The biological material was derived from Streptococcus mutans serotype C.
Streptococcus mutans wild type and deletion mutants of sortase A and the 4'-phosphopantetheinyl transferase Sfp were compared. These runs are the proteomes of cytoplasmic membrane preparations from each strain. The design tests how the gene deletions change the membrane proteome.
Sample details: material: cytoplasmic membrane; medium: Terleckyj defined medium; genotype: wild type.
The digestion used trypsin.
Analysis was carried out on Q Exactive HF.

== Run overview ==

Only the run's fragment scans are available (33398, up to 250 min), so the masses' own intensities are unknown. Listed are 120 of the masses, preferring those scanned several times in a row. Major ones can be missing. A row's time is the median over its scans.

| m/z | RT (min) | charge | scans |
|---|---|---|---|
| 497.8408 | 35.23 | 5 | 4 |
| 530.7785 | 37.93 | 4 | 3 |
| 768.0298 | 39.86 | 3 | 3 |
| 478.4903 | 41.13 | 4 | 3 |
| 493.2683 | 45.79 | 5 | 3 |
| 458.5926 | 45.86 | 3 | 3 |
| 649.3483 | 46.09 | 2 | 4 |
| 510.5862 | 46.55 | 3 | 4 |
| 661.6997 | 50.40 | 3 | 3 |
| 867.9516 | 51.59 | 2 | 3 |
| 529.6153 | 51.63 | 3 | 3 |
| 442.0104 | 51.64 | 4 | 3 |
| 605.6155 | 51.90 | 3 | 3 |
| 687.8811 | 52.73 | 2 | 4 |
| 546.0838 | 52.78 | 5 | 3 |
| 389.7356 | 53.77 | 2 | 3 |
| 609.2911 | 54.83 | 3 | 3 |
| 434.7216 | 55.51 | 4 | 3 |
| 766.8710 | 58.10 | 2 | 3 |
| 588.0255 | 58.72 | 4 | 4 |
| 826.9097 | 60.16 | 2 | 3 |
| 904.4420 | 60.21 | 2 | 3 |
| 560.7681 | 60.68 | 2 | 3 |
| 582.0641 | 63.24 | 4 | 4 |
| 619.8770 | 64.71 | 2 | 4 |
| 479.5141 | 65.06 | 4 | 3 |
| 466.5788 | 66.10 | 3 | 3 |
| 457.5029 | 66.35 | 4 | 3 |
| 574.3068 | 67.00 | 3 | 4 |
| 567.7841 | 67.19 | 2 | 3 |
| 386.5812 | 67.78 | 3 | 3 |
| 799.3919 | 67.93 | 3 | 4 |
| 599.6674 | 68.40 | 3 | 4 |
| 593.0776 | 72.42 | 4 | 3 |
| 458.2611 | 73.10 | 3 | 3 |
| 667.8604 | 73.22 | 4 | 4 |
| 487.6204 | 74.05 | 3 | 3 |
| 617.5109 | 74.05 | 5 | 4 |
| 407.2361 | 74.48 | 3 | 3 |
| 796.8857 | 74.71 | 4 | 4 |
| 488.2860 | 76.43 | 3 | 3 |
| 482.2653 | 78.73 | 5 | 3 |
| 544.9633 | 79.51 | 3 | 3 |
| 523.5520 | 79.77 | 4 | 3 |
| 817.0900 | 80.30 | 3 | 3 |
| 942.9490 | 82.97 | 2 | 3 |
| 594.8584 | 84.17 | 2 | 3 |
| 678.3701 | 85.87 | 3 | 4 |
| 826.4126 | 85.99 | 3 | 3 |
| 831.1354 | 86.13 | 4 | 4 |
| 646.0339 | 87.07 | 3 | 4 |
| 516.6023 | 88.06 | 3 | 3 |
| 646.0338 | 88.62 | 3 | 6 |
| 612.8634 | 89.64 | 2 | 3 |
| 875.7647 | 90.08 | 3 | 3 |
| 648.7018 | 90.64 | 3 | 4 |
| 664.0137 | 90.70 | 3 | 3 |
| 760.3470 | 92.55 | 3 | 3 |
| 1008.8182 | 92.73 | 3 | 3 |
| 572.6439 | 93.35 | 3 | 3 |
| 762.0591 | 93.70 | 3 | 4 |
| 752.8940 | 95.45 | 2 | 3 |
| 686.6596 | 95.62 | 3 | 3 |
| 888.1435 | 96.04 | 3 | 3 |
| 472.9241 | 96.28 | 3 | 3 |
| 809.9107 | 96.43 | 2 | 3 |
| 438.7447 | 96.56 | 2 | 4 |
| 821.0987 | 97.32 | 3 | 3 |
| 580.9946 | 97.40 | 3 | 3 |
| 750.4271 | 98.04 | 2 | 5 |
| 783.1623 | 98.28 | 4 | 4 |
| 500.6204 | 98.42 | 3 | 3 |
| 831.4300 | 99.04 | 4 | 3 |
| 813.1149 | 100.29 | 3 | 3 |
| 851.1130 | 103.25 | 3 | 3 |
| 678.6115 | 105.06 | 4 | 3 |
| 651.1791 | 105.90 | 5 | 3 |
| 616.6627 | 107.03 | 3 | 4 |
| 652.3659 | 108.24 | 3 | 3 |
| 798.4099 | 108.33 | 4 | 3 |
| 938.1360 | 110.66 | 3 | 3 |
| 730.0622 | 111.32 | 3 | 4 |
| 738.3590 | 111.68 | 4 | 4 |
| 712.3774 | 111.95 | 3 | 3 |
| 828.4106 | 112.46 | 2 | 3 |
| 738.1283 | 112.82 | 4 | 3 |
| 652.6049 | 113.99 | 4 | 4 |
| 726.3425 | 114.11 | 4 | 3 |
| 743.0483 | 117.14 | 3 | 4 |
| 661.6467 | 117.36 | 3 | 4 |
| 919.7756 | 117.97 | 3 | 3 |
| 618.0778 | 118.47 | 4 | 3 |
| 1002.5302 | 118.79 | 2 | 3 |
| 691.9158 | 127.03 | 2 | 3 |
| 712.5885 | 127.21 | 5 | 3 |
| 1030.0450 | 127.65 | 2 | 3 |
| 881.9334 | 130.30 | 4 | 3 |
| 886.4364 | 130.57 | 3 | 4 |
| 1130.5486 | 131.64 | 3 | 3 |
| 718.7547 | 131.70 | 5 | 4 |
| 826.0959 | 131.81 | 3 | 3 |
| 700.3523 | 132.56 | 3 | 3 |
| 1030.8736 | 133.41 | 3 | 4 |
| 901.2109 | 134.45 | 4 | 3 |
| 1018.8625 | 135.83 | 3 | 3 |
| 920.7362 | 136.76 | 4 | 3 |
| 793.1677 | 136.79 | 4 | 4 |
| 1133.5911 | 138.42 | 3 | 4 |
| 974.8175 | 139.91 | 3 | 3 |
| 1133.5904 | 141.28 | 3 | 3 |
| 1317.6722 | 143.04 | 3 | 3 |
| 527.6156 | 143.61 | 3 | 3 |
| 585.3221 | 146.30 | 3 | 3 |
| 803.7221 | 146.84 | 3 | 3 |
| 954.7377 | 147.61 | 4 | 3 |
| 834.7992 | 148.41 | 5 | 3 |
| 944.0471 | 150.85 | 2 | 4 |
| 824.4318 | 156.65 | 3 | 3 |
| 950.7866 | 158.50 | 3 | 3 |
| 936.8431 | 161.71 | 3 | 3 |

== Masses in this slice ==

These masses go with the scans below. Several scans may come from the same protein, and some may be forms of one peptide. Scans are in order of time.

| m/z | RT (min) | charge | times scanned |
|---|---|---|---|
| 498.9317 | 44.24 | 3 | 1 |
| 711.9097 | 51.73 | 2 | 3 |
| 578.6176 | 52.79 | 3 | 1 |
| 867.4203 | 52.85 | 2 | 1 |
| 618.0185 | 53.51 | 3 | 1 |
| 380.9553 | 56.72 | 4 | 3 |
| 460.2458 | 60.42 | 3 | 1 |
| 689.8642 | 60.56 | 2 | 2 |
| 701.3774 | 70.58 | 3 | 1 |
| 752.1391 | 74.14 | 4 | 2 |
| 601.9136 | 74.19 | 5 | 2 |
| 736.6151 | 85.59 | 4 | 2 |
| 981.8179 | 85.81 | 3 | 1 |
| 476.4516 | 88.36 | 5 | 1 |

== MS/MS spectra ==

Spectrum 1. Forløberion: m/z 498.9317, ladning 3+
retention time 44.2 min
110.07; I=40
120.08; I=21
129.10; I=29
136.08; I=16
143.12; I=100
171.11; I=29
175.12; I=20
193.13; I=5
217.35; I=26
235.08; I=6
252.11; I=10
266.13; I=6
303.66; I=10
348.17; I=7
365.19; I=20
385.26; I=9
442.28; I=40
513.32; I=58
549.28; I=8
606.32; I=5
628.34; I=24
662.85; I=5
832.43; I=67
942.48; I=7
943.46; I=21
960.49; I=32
Peaks accounted for: 175.12 y1 +R, 385.26 y3 +PL, 193.13 y3²⁺, 442.28 y4 +G, 513.32 y5 +A, 628.34 y6 +D, 832.43 y8 +GF, 960.49 y9 +Q, 549.28 y10²⁺ +H, 662.85 y12²⁺ +LN, 171.11 b2 +AV, 942.48 y9-H2O, 943.46 y9-NH3, 143.12 a2, 252.11 internal NH, 266.13 internal HQ, 365.19 internal LNH, 110.07 H immonium, 120.08 F immonium
Possible identities:
1. AVLNHQGFDAGPLR 0.99
Protein: 4-hydroxy-tetrahydrodipicolinate synthase (dapA, Q8DUE5)

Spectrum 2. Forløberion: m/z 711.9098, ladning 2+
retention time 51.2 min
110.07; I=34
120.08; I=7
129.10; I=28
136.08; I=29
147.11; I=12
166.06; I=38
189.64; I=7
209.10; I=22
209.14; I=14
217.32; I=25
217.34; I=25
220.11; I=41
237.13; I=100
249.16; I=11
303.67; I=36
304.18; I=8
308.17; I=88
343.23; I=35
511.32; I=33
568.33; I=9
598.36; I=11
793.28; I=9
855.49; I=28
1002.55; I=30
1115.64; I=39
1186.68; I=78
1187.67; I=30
Peaks accounted for: 147.11 y1 +K, 343.23 y3 +PV, 511.32 y5 +PA, 598.36 y6 +S, 855.49 y9 +SVA, 1002.55 y10 +F, 1115.64 y11 +L, 1186.68 y12 +A, 237.13 b2 +VH, 308.17 b3 +A, 568.33 b5 +LF, 129.10 y1-H2O, 209.14 a2, 209.10 internal HA, 110.07 H immonium, 120.08 F immonium
Possible identities:
1. VHALFSVASPAPVK 0.99
Protein: 4-hydroxy-tetrahydrodipicolinate synthase (dapA, Q8DUE5)

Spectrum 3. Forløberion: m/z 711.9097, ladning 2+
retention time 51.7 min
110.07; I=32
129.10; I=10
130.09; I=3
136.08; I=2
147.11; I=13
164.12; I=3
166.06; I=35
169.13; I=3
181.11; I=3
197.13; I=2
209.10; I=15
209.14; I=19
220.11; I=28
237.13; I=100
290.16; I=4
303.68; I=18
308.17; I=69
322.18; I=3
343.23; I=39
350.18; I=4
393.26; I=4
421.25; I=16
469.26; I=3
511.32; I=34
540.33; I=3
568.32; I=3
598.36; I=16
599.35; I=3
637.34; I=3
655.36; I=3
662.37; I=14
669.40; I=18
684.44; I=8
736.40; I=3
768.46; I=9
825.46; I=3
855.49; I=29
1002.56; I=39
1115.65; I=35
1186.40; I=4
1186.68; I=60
The same precursor as scan 2. Recurring here: scan 2's y1, y3, y5, y6, y9, y10, y11 and y12.
Peaks accounted for: 147.11 y1 +K, 343.23 y3 +PV, 511.32 y5 +PA, 598.36 y6 +S, 669.40 y7 +A, 768.46 y8 +V, 855.49 y9 +S, 1002.56 y10 +F, 1115.65 y11 +L, 1186.68 y12 +A, 662.37 y13²⁺ +H, 237.13 b2 +VH, 308.17 b3 +A, 421.25 b4 +L, 568.32 b5 +F, 655.36 b6 +S, 825.46 b8 +VA, 129.10 y1-H2O, 130.09 y1-NH3, 290.16 b3-H2O, 637.34 b6-H2O, 209.14 a2, 393.26 a4, 540.33 a5, 169.13 internal PV-CO, 181.11 internal HA-CO, 197.13 internal PV, 209.10 internal HA, 322.18 internal HAL, 469.26 internal HALF, 110.07 H immonium
Possible identities:
1. VHALFSVASPAPVK 0.99
Protein: 4-hydroxy-tetrahydrodipicolinate synthase (dapA, Q8DUE5)

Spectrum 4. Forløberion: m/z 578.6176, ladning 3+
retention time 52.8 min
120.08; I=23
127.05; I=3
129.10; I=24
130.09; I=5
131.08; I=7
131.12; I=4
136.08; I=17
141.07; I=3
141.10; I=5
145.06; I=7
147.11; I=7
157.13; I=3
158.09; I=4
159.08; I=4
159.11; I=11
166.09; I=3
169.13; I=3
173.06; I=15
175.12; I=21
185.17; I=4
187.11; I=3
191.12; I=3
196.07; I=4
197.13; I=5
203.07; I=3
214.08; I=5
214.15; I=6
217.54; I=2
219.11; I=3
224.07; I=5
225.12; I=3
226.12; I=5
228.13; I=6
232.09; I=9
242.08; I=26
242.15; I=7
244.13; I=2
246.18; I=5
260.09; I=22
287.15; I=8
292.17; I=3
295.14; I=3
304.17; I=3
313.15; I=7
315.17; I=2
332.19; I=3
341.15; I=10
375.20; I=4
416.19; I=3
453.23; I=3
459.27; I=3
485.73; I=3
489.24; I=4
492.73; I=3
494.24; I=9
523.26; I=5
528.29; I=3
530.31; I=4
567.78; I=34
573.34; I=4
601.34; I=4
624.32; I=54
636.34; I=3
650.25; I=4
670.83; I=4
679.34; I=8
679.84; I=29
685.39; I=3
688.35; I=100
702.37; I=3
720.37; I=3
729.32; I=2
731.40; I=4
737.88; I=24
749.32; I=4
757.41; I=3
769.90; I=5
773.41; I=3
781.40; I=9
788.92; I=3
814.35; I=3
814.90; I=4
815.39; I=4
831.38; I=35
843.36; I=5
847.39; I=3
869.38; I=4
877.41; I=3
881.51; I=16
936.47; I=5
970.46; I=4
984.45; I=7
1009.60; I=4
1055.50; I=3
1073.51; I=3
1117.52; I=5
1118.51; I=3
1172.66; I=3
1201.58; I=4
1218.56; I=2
Peaks accounted for: 175.12 y1 +R, 375.20 y3 +AE, 489.24 y4 +N, 831.38 y7 +PNM, 416.19 y7²⁺, 494.24 y8²⁺ +R, 567.78 y9²⁺ +F, 624.32 y10²⁺ +L, 688.35 y11²⁺ +Q, 737.88 y12²⁺ +V, 781.40 y13²⁺ +S, 173.06 b2 +DG, 260.09 b3 +S, 158.09 y1-NH3, 814.35 y7-NH3, 970.46 y8-NH3, 485.73 y8-NH3²⁺, 1117.52 y9-NH3, 679.34 y11-H2O²⁺, 679.84 y11-NH3²⁺, 242.08 b3-H2O, 341.15 b4-H2O, 145.06 a2, 232.09 a3, 159.11 internal SV-CO, 187.11 internal SV, 226.12 internal GSV-H2O, 228.13 internal VQ, 244.13 internal GSV, 304.17 internal FR, 315.17 internal SVQ, 120.08 F immonium
Possible identities:
1. DGSVQLFRPNMNAER 0.99
Protein: Branched-chain-amino-acid aminotransferase (IGS65_002285, A0AAX1K3V3)
Likely also present: LQALDKEYAEGLANAK (3+), giving 147.11 y1, 242.15 b2, 332.19 y3, 573.34 y6, 702.37 y7, 773.41 y8, 936.47 y9

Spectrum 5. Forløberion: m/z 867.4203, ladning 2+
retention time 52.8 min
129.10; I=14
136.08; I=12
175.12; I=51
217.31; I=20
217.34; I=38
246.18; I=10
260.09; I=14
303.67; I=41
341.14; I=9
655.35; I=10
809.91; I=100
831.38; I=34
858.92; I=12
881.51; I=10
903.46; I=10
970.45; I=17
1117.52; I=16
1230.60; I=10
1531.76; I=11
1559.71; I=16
Same neutral mass as scan 4, in a different charge state and at about the same time. Shared peaks include scan 4's b3, y1 and y7.
Peaks accounted for: 175.12 y1 +R, 831.38 y7, 809.91 y14²⁺, 260.09 b3 +DGS, 903.46 b8, 1559.71 b14, 970.45 y8-NH3, 1117.52 y9-NH3, 1230.60 y10-NH3, 341.14 b4-H2O, 858.92 precursor-NH3²⁺
Possible identities:
1. DGSVQLFRPNMNAER 0.90
Protein: Branched-chain-amino-acid aminotransferase (IGS65_002285, A0AAX1K3V3)

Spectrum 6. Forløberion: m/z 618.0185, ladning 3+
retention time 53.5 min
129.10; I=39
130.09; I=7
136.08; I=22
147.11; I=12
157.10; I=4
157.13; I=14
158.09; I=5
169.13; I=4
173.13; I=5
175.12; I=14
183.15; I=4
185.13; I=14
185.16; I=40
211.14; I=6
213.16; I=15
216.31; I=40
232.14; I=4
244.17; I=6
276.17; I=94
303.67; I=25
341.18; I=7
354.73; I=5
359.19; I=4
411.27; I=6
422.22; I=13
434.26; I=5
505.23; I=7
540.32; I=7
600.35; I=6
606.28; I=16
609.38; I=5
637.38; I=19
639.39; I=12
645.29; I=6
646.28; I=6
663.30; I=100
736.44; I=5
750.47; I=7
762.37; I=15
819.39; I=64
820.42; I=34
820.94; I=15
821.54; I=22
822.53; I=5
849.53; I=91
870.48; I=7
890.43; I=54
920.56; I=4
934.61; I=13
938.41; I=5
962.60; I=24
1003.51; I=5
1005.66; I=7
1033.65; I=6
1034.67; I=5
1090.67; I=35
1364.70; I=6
Peaks accounted for: 175.12 y1 +R, 276.17 y2 +T, 505.23 y4 +ND, 606.28 y5 +T, 663.30 y6 +G, 762.37 y7 +V, 819.39 y8 +G, 890.43 y9 +A, 1003.51 y10 +I, 213.16 b2 +IV, 540.32 b5 +NGR, 639.39 b6 +V, 736.44 b7 +P, 849.53 b8 +L, 962.60 b9 +I, 1033.65 b10 +A, 1090.67 b11 +G, 158.09 y1-NH3, 645.29 y6-H2O, 646.28 y6-NH3, 185.16 a2, 821.54 a8, 1005.66 a10, 129.10 internal GV-CO, 157.10 internal GV, 157.13 internal IA-CO, 183.15 internal PL-CO, 185.13 internal IA, 211.14 internal PL
Possible identities:
1. IVNGRVPLIAGVGTNDTR 0.99
Protein: 4-hydroxy-tetrahydrodipicolinate synthase (dapA, Q8DUE5)

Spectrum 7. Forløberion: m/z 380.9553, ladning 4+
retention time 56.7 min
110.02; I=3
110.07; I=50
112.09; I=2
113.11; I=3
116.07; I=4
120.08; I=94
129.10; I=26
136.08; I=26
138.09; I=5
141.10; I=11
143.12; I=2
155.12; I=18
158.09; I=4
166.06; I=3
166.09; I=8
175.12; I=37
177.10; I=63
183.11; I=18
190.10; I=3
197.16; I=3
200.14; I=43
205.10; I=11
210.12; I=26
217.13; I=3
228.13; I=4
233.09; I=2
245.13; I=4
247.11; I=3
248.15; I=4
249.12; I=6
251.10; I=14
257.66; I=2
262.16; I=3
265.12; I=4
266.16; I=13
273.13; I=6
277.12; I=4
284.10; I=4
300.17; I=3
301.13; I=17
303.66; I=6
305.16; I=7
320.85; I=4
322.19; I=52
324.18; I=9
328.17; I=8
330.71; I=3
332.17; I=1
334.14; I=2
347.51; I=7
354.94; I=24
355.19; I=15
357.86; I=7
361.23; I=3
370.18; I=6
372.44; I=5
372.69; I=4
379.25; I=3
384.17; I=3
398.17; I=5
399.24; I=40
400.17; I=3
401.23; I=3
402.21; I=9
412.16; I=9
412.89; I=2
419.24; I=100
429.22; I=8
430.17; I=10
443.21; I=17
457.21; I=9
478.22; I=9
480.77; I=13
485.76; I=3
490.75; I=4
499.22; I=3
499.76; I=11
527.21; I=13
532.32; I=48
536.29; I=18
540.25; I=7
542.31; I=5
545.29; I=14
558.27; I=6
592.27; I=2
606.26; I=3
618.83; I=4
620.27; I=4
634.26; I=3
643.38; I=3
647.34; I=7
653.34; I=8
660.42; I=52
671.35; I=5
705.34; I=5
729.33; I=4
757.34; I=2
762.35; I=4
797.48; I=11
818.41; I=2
Peaks accounted for: 175.12 y1 +R, 322.19 y2 +F, 419.24 y3 +P, 210.12 y3²⁺, 532.32 y4 +L, 660.42 y5 +K, 330.71 y5²⁺, 797.48 y6 +H, 399.24 y6²⁺, 480.77 y7²⁺ +Y, 320.85 y7³⁺, 545.29 y8²⁺ +E, 618.83 y9²⁺ +F, 412.89 y9³⁺, 647.34 y10²⁺ +G, 324.18 y10⁴⁺, 228.13 b2 +NL, 158.09 y1-NH3, 305.16 y2-NH3, 401.23 y3-H2O, 402.21 y3-NH3, 536.29 y8-H2O²⁺, 200.14 a2, 177.10 internal GF-CO, 205.10 internal GF, 217.13 internal PF-CO, 245.13 internal PF, 249.12 internal FE-CO, 266.16 internal HK, 273.13 internal YH-CO, 277.12 internal FE, 301.13 internal YH, 334.14 internal GFE, 379.25 internal HKL, 412.16 internal EYH-H2O, 429.22 internal YHK, 430.17 internal EYH, 542.31 internal YHKL, 558.27 internal EYHK, 110.07 H immonium, 112.09 R-NH3 immonium, 120.08 F immonium, 136.08 Y immonium
Possible identities:
1. NLGFEYHKLPFR 0.99
Protein: Branched-chain-amino-acid aminotransferase (IGS65_002285, A0AAX1K3V3)

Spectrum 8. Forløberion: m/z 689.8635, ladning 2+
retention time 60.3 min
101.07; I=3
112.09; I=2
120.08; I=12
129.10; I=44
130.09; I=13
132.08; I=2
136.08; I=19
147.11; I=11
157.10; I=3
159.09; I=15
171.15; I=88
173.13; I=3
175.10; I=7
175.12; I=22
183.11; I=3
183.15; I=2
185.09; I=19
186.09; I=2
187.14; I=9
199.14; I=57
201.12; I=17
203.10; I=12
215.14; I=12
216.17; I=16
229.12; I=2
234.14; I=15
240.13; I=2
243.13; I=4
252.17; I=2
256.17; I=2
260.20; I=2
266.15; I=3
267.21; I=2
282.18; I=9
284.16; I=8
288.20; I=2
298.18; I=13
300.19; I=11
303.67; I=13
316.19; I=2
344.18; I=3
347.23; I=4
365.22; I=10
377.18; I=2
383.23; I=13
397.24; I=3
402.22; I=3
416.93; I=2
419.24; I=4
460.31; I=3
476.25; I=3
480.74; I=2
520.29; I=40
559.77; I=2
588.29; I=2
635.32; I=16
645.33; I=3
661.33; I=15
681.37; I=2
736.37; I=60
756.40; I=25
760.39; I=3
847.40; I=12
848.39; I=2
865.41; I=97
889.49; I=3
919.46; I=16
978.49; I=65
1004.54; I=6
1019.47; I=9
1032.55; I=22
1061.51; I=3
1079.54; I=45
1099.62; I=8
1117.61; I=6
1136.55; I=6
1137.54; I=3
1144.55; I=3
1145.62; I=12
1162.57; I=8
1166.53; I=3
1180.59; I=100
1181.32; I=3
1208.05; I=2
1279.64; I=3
Peaks accounted for: 175.12 y1 +R, 288.20 y2 +L, 419.24 y3 +M, 520.29 y4 +T, 635.32 y5 +D, 736.37 y6 +T, 865.41 y7 +E, 978.49 y8 +L, 1079.54 y9 +T, 1180.59 y10 +T, 1279.64 y11 +V, 199.14 b2 +VV, 300.19 b3 +T, 402.22 y3-NH3, 847.40 y7-H2O, 480.74 y8-H2O²⁺, 1162.57 y10-H2O, 282.18 b3-H2O, 383.23 b4-H2O, 171.15 a2, 173.13 internal VT-CO, 183.11 internal VT-H2O, 185.09 internal TT-H2O, 187.14 internal TL-CO, 201.12 internal VT, 203.10 internal TT, 215.14 internal TL, 243.13 internal LE, 298.18 internal TTL-H2O, 316.19 internal TTL, 112.09 R-NH3 immonium
Possible identities:
1. VVTTLETDTMLR 0.99
Protein: 4-hydroxy-tetrahydrodipicolinate synthase (dapA, Q8DUE5)

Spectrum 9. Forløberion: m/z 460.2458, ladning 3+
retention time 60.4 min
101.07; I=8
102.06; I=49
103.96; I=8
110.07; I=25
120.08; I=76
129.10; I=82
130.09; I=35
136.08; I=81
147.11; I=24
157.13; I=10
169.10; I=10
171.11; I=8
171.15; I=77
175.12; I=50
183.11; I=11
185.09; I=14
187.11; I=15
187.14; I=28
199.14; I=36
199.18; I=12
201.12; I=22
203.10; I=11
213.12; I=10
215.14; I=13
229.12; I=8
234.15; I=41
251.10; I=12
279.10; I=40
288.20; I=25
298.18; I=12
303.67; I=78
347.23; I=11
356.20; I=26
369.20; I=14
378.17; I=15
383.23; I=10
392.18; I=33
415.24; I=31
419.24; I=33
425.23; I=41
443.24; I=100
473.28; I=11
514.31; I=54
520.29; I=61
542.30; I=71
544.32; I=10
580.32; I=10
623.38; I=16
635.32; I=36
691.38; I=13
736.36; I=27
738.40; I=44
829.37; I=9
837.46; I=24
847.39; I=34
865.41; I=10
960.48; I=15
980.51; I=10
Same neutral mass as scan 8, in a different charge state and at about the same time. The peaks in common include that scan's b2, y1, y2, y3, y4, y5, y6 and y7.
Peaks accounted for: 175.12 y1 +R, 288.20 y2 +L, 419.24 y3 +M, 520.29 y4 +T, 635.32 y5 +D, 736.36 y6 +T, 865.41 y7 +E, 199.14 b2 +VV, 960.48 b9, 847.39 y7-H2O, 383.23 b4-H2O, 171.15 a2, 102.06 E immonium
Possible identities:
1. VVTTLETDTMLR 0.99
Protein: 4-hydroxy-tetrahydrodipicolinate synthase (dapA, Q8DUE5)

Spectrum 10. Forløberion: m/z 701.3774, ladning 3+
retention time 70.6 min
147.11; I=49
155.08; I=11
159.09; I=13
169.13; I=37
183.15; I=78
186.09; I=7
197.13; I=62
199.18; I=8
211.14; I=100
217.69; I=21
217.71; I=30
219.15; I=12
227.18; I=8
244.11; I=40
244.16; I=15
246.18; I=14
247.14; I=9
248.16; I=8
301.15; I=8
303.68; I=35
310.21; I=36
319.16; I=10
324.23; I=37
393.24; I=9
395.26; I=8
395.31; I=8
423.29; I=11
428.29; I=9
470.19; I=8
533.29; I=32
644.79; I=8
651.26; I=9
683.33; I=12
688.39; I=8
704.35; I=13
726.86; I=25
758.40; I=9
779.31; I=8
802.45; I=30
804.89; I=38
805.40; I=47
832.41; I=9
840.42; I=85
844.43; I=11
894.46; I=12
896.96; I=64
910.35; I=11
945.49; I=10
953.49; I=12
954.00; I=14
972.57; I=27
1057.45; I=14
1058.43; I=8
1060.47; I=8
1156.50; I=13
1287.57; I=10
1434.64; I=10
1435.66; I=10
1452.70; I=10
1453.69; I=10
Peaks accounted for: 147.11 y1 +K, 246.18 y2 +V, 393.24 y3 +F, 303.68 y5²⁺ +VN, 533.29 y9²⁺, 1452.70 y13, 726.86 y13²⁺, 804.89 y15²⁺ +GV, 840.42 y16²⁺ +A, 896.96 y17²⁺ +I, 953.49 y18²⁺ +L, 197.13 b2 +VP, 310.21 b3 +L, 423.29 b4 +I, 1435.66 y13-NH3, 169.13 a2, 183.15 internal PL-CO, 199.18 internal LI-CO, 211.14 internal PL, 219.15 internal FV-CO, 227.18 internal LI, 247.14 internal FV, 301.15 internal SVN, 324.23 internal PLI, 805.40 y15²⁺ M+1, 1453.69 y13 M+1
Possible identities:
1. VPLIAGVGTNDTRDSVNFVK 0.99
Protein: 4-hydroxy-tetrahydrodipicolinate synthase (dapA, Q8DUE5)

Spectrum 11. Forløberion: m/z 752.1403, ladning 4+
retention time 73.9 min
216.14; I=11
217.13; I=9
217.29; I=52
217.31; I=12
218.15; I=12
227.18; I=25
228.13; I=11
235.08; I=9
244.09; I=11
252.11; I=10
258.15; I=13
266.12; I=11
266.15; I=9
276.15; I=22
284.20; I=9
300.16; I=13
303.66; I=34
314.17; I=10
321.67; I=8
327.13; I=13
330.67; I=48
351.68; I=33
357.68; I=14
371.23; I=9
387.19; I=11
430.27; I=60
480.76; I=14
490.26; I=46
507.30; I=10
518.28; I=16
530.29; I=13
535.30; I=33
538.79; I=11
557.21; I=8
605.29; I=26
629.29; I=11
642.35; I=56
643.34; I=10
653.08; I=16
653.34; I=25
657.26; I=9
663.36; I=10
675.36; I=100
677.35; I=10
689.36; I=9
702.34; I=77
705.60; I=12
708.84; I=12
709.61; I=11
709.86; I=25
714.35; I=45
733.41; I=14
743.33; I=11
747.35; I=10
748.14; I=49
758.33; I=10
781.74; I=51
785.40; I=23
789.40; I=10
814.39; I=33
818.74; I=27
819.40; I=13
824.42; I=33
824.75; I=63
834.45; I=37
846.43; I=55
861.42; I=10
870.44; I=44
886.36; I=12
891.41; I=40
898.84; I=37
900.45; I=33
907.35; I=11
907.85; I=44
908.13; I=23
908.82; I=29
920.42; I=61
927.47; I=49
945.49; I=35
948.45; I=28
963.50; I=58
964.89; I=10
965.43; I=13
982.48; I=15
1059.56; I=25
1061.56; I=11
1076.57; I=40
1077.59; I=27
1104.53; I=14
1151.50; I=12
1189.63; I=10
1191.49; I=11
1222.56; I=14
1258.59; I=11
Peaks accounted for: 266.15 y4²⁺, 330.67 y5²⁺ +E, 708.84 y12²⁺, 675.36 y18³⁺, 781.74 y21³⁺ +GFD, 824.42 y22³⁺ +Q, 908.13 y24³⁺ +NH, 709.61 y25⁴⁺ +L, 284.20 b3 +AVL, 535.30 b5 +NH, 663.36 b6 +Q, 982.48 b9 +GFD, 321.67 y5-H2O²⁺, 758.33 y6-NH3, 1061.56 y19-NH3²⁺, 518.28 b5-NH3, 965.43 b9-NH3, 507.30 a5, 709.86 y25⁴⁺ M+1, 824.75 y22³⁺ M+1
Possible identities:
1. AVLNHQGFDAGPLRLPLVAC(cam)TDEEARR 0.90
Protein: 4-hydroxy-tetrahydrodipicolinate synthase (dapA, Q8DUE5)

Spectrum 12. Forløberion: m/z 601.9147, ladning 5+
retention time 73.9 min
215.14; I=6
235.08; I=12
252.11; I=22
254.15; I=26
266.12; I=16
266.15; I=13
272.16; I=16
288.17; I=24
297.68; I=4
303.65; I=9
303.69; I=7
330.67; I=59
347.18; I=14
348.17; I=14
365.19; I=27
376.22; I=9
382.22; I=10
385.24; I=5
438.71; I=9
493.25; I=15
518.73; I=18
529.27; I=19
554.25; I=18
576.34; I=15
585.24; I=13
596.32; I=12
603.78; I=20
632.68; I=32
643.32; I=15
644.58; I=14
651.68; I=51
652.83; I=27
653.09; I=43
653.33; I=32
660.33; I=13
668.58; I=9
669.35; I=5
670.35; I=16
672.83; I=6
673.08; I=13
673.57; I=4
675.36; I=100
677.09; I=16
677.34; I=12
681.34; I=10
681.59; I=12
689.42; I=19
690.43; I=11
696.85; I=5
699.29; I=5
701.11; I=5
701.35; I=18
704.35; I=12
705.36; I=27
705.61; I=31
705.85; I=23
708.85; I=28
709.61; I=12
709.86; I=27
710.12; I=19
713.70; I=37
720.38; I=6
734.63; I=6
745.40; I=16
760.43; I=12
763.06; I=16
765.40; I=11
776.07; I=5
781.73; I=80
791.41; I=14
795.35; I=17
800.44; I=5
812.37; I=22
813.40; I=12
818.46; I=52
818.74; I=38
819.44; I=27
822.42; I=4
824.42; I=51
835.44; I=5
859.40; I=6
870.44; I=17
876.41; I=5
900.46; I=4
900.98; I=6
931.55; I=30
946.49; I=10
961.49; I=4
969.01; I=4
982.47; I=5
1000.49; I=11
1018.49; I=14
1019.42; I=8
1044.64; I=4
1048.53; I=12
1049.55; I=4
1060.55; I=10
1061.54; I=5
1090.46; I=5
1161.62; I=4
The same neutral mass as scan 11, in a different charge state and at about the same time. Shared peaks include that scan's b9, y4²⁺, y5²⁺, y12²⁺, y18³⁺, y21³⁺ and y22³⁺.
Peaks accounted for: 266.15 y4²⁺, 330.67 y5²⁺ +E, 876.41 y7 +TD, 438.71 y7²⁺, 518.73 y8²⁺ +C(cam), 554.25 y9²⁺ +A, 603.78 y10²⁺ +V, 708.85 y12²⁺ +PL, 765.40 y13²⁺ +L, 632.68 y16³⁺ +PLR, 651.68 y17³⁺ +G, 675.36 y18³⁺ +A, 713.70 y19³⁺ +D, 781.73 y21³⁺ +GF, 824.42 y22³⁺ +Q, 720.38 b7, 982.47 b9 +FD, 643.32 y5-NH3, 859.40 y7-NH3, 1019.42 y8-NH3, 1090.46 y9-NH3, 1061.54 y19-NH3²⁺, 835.44 b16-NH3²⁺, 365.19 internal LNH, 493.25 internal LNHQ
Possible identities:
1. AVLNHQGFDAGPLRLPLVAC(cam)TDEEARR 0.99
Protein: 4-hydroxy-tetrahydrodipicolinate synthase (dapA, Q8DUE5)

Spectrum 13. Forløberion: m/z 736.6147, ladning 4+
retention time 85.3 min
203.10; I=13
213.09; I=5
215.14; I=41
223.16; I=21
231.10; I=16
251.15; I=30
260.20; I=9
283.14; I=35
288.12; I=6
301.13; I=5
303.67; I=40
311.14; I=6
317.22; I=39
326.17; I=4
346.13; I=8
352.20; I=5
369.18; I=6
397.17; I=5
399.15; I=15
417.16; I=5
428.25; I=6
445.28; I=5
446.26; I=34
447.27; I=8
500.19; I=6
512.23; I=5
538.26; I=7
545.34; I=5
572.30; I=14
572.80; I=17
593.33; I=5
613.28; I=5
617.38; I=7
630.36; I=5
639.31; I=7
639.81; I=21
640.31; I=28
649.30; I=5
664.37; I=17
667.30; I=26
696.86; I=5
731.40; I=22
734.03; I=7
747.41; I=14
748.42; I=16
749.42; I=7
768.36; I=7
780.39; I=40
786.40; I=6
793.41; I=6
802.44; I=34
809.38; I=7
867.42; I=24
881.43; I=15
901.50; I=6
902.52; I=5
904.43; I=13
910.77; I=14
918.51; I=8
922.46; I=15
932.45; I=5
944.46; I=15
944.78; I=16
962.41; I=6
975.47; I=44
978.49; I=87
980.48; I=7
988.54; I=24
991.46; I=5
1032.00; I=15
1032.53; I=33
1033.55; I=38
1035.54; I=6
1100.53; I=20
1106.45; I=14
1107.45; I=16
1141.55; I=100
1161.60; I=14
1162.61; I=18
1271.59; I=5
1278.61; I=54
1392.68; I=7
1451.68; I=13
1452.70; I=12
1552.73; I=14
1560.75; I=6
Peaks accounted for: 260.20 y2 +LK, 317.22 y3 +G, 446.26 y4 +E, 593.33 y5 +F, 664.37 y6 +A, 793.41 y7 +E, 978.49 y9 +GQ, 1141.55 y10 +Y, 1278.61 y11 +H, 639.81 y11²⁺, 780.39 y14²⁺ +PAL, 867.42 y16²⁺ +SS, 975.47 y18²⁺ +SE, 1032.00 y19²⁺ +I, 1100.53 y20²⁺ +H, 734.03 y20³⁺, 215.14 b2 +LT, 881.43 b8, 1552.73 b15, 428.25 y4-H2O, 904.43 y8-NH3, 326.17 b3-H2O, 512.23 b5-H2O, 613.28 b6-H2O, 640.31 b12-H2O²⁺, 203.10 internal TE-CO, 213.09 internal TE-H2O, 223.16 internal LH-CO, 231.10 internal TE, 251.15 internal LH, 288.12 internal DAT, 301.13 internal HY, 346.13 internal TED, 352.20 internal TLH, 417.16 internal TEDA
Possible identities:
1. LTEDATLHISESSPALHYGQEAFEGLK 0.99
Protein: Branched-chain-amino-acid aminotransferase (IGS65_002285, A0AAX1K3V3)

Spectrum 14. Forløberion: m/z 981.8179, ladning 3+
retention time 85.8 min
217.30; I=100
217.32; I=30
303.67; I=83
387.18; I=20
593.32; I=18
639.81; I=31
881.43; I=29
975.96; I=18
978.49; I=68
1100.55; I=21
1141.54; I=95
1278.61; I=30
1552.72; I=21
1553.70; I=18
Same neutral mass as scan 13, in a different charge state and at about the same time. Shared peaks include scan 13's b8, b15, y5, y9, y10, y11, y11²⁺ and y20²⁺.
Peaks accounted for: 593.32 y5, 978.49 y9, 1141.54 y10 +Y, 1278.61 y11 +H, 639.81 y11²⁺, 1100.55 y20²⁺, 881.43 b8, 1552.72 b15
Possible identities:
1. LTEDATLHISESSPALHYGQEAFEGLK 0.90
Protein: Branched-chain-amino-acid aminotransferase (IGS65_002285, A0AAX1K3V3)

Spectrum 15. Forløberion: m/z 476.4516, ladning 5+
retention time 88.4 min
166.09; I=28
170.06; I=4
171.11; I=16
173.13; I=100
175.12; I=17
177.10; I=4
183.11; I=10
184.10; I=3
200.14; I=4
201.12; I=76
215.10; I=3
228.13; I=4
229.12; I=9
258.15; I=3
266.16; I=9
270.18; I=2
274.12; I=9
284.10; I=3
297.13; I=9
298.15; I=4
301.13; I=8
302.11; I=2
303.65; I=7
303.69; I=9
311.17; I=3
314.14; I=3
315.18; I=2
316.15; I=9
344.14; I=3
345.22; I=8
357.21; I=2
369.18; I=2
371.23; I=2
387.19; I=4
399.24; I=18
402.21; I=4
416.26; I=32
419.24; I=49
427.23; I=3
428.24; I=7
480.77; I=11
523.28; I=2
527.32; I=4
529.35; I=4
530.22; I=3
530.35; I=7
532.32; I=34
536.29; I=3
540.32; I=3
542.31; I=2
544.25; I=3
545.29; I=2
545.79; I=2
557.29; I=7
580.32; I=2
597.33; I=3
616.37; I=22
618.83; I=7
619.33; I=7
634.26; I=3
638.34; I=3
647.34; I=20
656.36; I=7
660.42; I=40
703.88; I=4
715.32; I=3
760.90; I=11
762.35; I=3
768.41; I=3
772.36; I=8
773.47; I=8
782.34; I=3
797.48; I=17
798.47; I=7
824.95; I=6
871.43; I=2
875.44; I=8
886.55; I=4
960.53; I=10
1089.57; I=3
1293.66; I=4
Against scan 7, the neutral mass is about 857.43 Da heavier. Recurring here: scan 7's y4, y5, y6, y6²⁺, y7²⁺, y8²⁺, y9²⁺ and y10²⁺.
Peaks accounted for: 175.12 y1 +R, 419.24 y3 +PF, 532.32 y4 +L, 660.42 y5 +K, 797.48 y6 +H, 399.24 y6²⁺, 480.77 y7²⁺ +Y, 545.29 y8²⁺ +E, 618.83 y9²⁺ +F, 647.34 y10²⁺ +G, 703.88 y11²⁺ +L, 760.90 y12²⁺ +N, 824.95 y13²⁺ +K, 201.12 b2 +TV, 316.15 b3 +D, 402.21 y3-NH3, 536.29 y8-H2O²⁺, 183.11 b2-H2O, 173.13 a2, 200.14 internal NL-CO, 215.10 internal VD, 228.13 internal NL, 229.12 internal DL, 266.16 internal HK, 274.12 internal DW-CO, 301.13 internal YH, 302.11 internal DW, 315.18 internal WK, 344.14 internal DLD, 530.22 internal DLDW, 542.31 internal WKNL, 544.25 internal DWKN, 619.33 y9²⁺ M+1
Possible identities:
1. TVDLDWKNLGFEYHKLPFR 0.99
Protein: Branched-chain-amino-acid aminotransferase (IGS65_002285, A0AAX1K3V3)
Likely also present: LGANAILGVSIAVAR (3+), giving 171.11 b2, 345.22 y3, 416.26 y4, 427.23 b5, 529.35 y5, 540.32 b6, 616.37 y6

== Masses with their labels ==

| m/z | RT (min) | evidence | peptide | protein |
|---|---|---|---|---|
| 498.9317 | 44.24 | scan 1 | AVLNHQGFDAGPLR | dapA |
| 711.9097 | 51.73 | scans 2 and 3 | VHALFSVASPAPVK | dapA |
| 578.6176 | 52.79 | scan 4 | DGSVQLFRPNMNAER | Branched-chain-amino-acid aminotransferase (A0AAX1K3V3) |
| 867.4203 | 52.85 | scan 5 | DGSVQLFRPNMNAER | Branched-chain-amino-acid aminotransferase (A0AAX1K3V3) |
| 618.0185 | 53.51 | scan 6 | IVNGRVPLIAGVGTNDTR | dapA |
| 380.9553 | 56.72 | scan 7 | NLGFEYHKLPFR | Branched-chain-amino-acid aminotransferase (A0AAX1K3V3) |
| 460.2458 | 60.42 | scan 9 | VVTTLETDTMLR | dapA |
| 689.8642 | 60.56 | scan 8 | VVTTLETDTMLR | dapA |
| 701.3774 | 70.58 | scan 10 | VPLIAGVGTNDTRDSVNFVK | dapA |
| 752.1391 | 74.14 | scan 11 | AVLNHQGFDAGPLRLPLVAC(cam)TDEEARR | dapA |
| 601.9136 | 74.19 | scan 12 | AVLNHQGFDAGPLRLPLVAC(cam)TDEEARR | dapA |
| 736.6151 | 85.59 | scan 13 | LTEDATLHISESSPALHYGQEAFEGLK | Branched-chain-amino-acid aminotransferase (A0AAX1K3V3) |
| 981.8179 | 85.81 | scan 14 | LTEDATLHISESSPALHYGQEAFEGLK | Branched-chain-amino-acid aminotransferase (A0AAX1K3V3) |
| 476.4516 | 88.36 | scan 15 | TVDLDWKNLGFEYHKLPFR | Branched-chain-amino-acid aminotransferase (A0AAX1K3V3) |

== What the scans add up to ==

- Scans 1, 2, 3, 6, 8, 9, 10, 11 and 12: 6 peptides of 4-hydroxy-tetrahydrodipicolinate synthase (dapA, Q8DUE5). These scans cover residues 72-96, 146-157 and 246-286 of its 293 residues.
- Scans 4, 5, 7, 13, 14 and 15: 4 peptides of Branched-chain-amino-acid aminotransferase (IGS65_002285, A0AAX1K3V3). These scans cover residues 2-20, 35-61 and 67-81 of its 341 residues.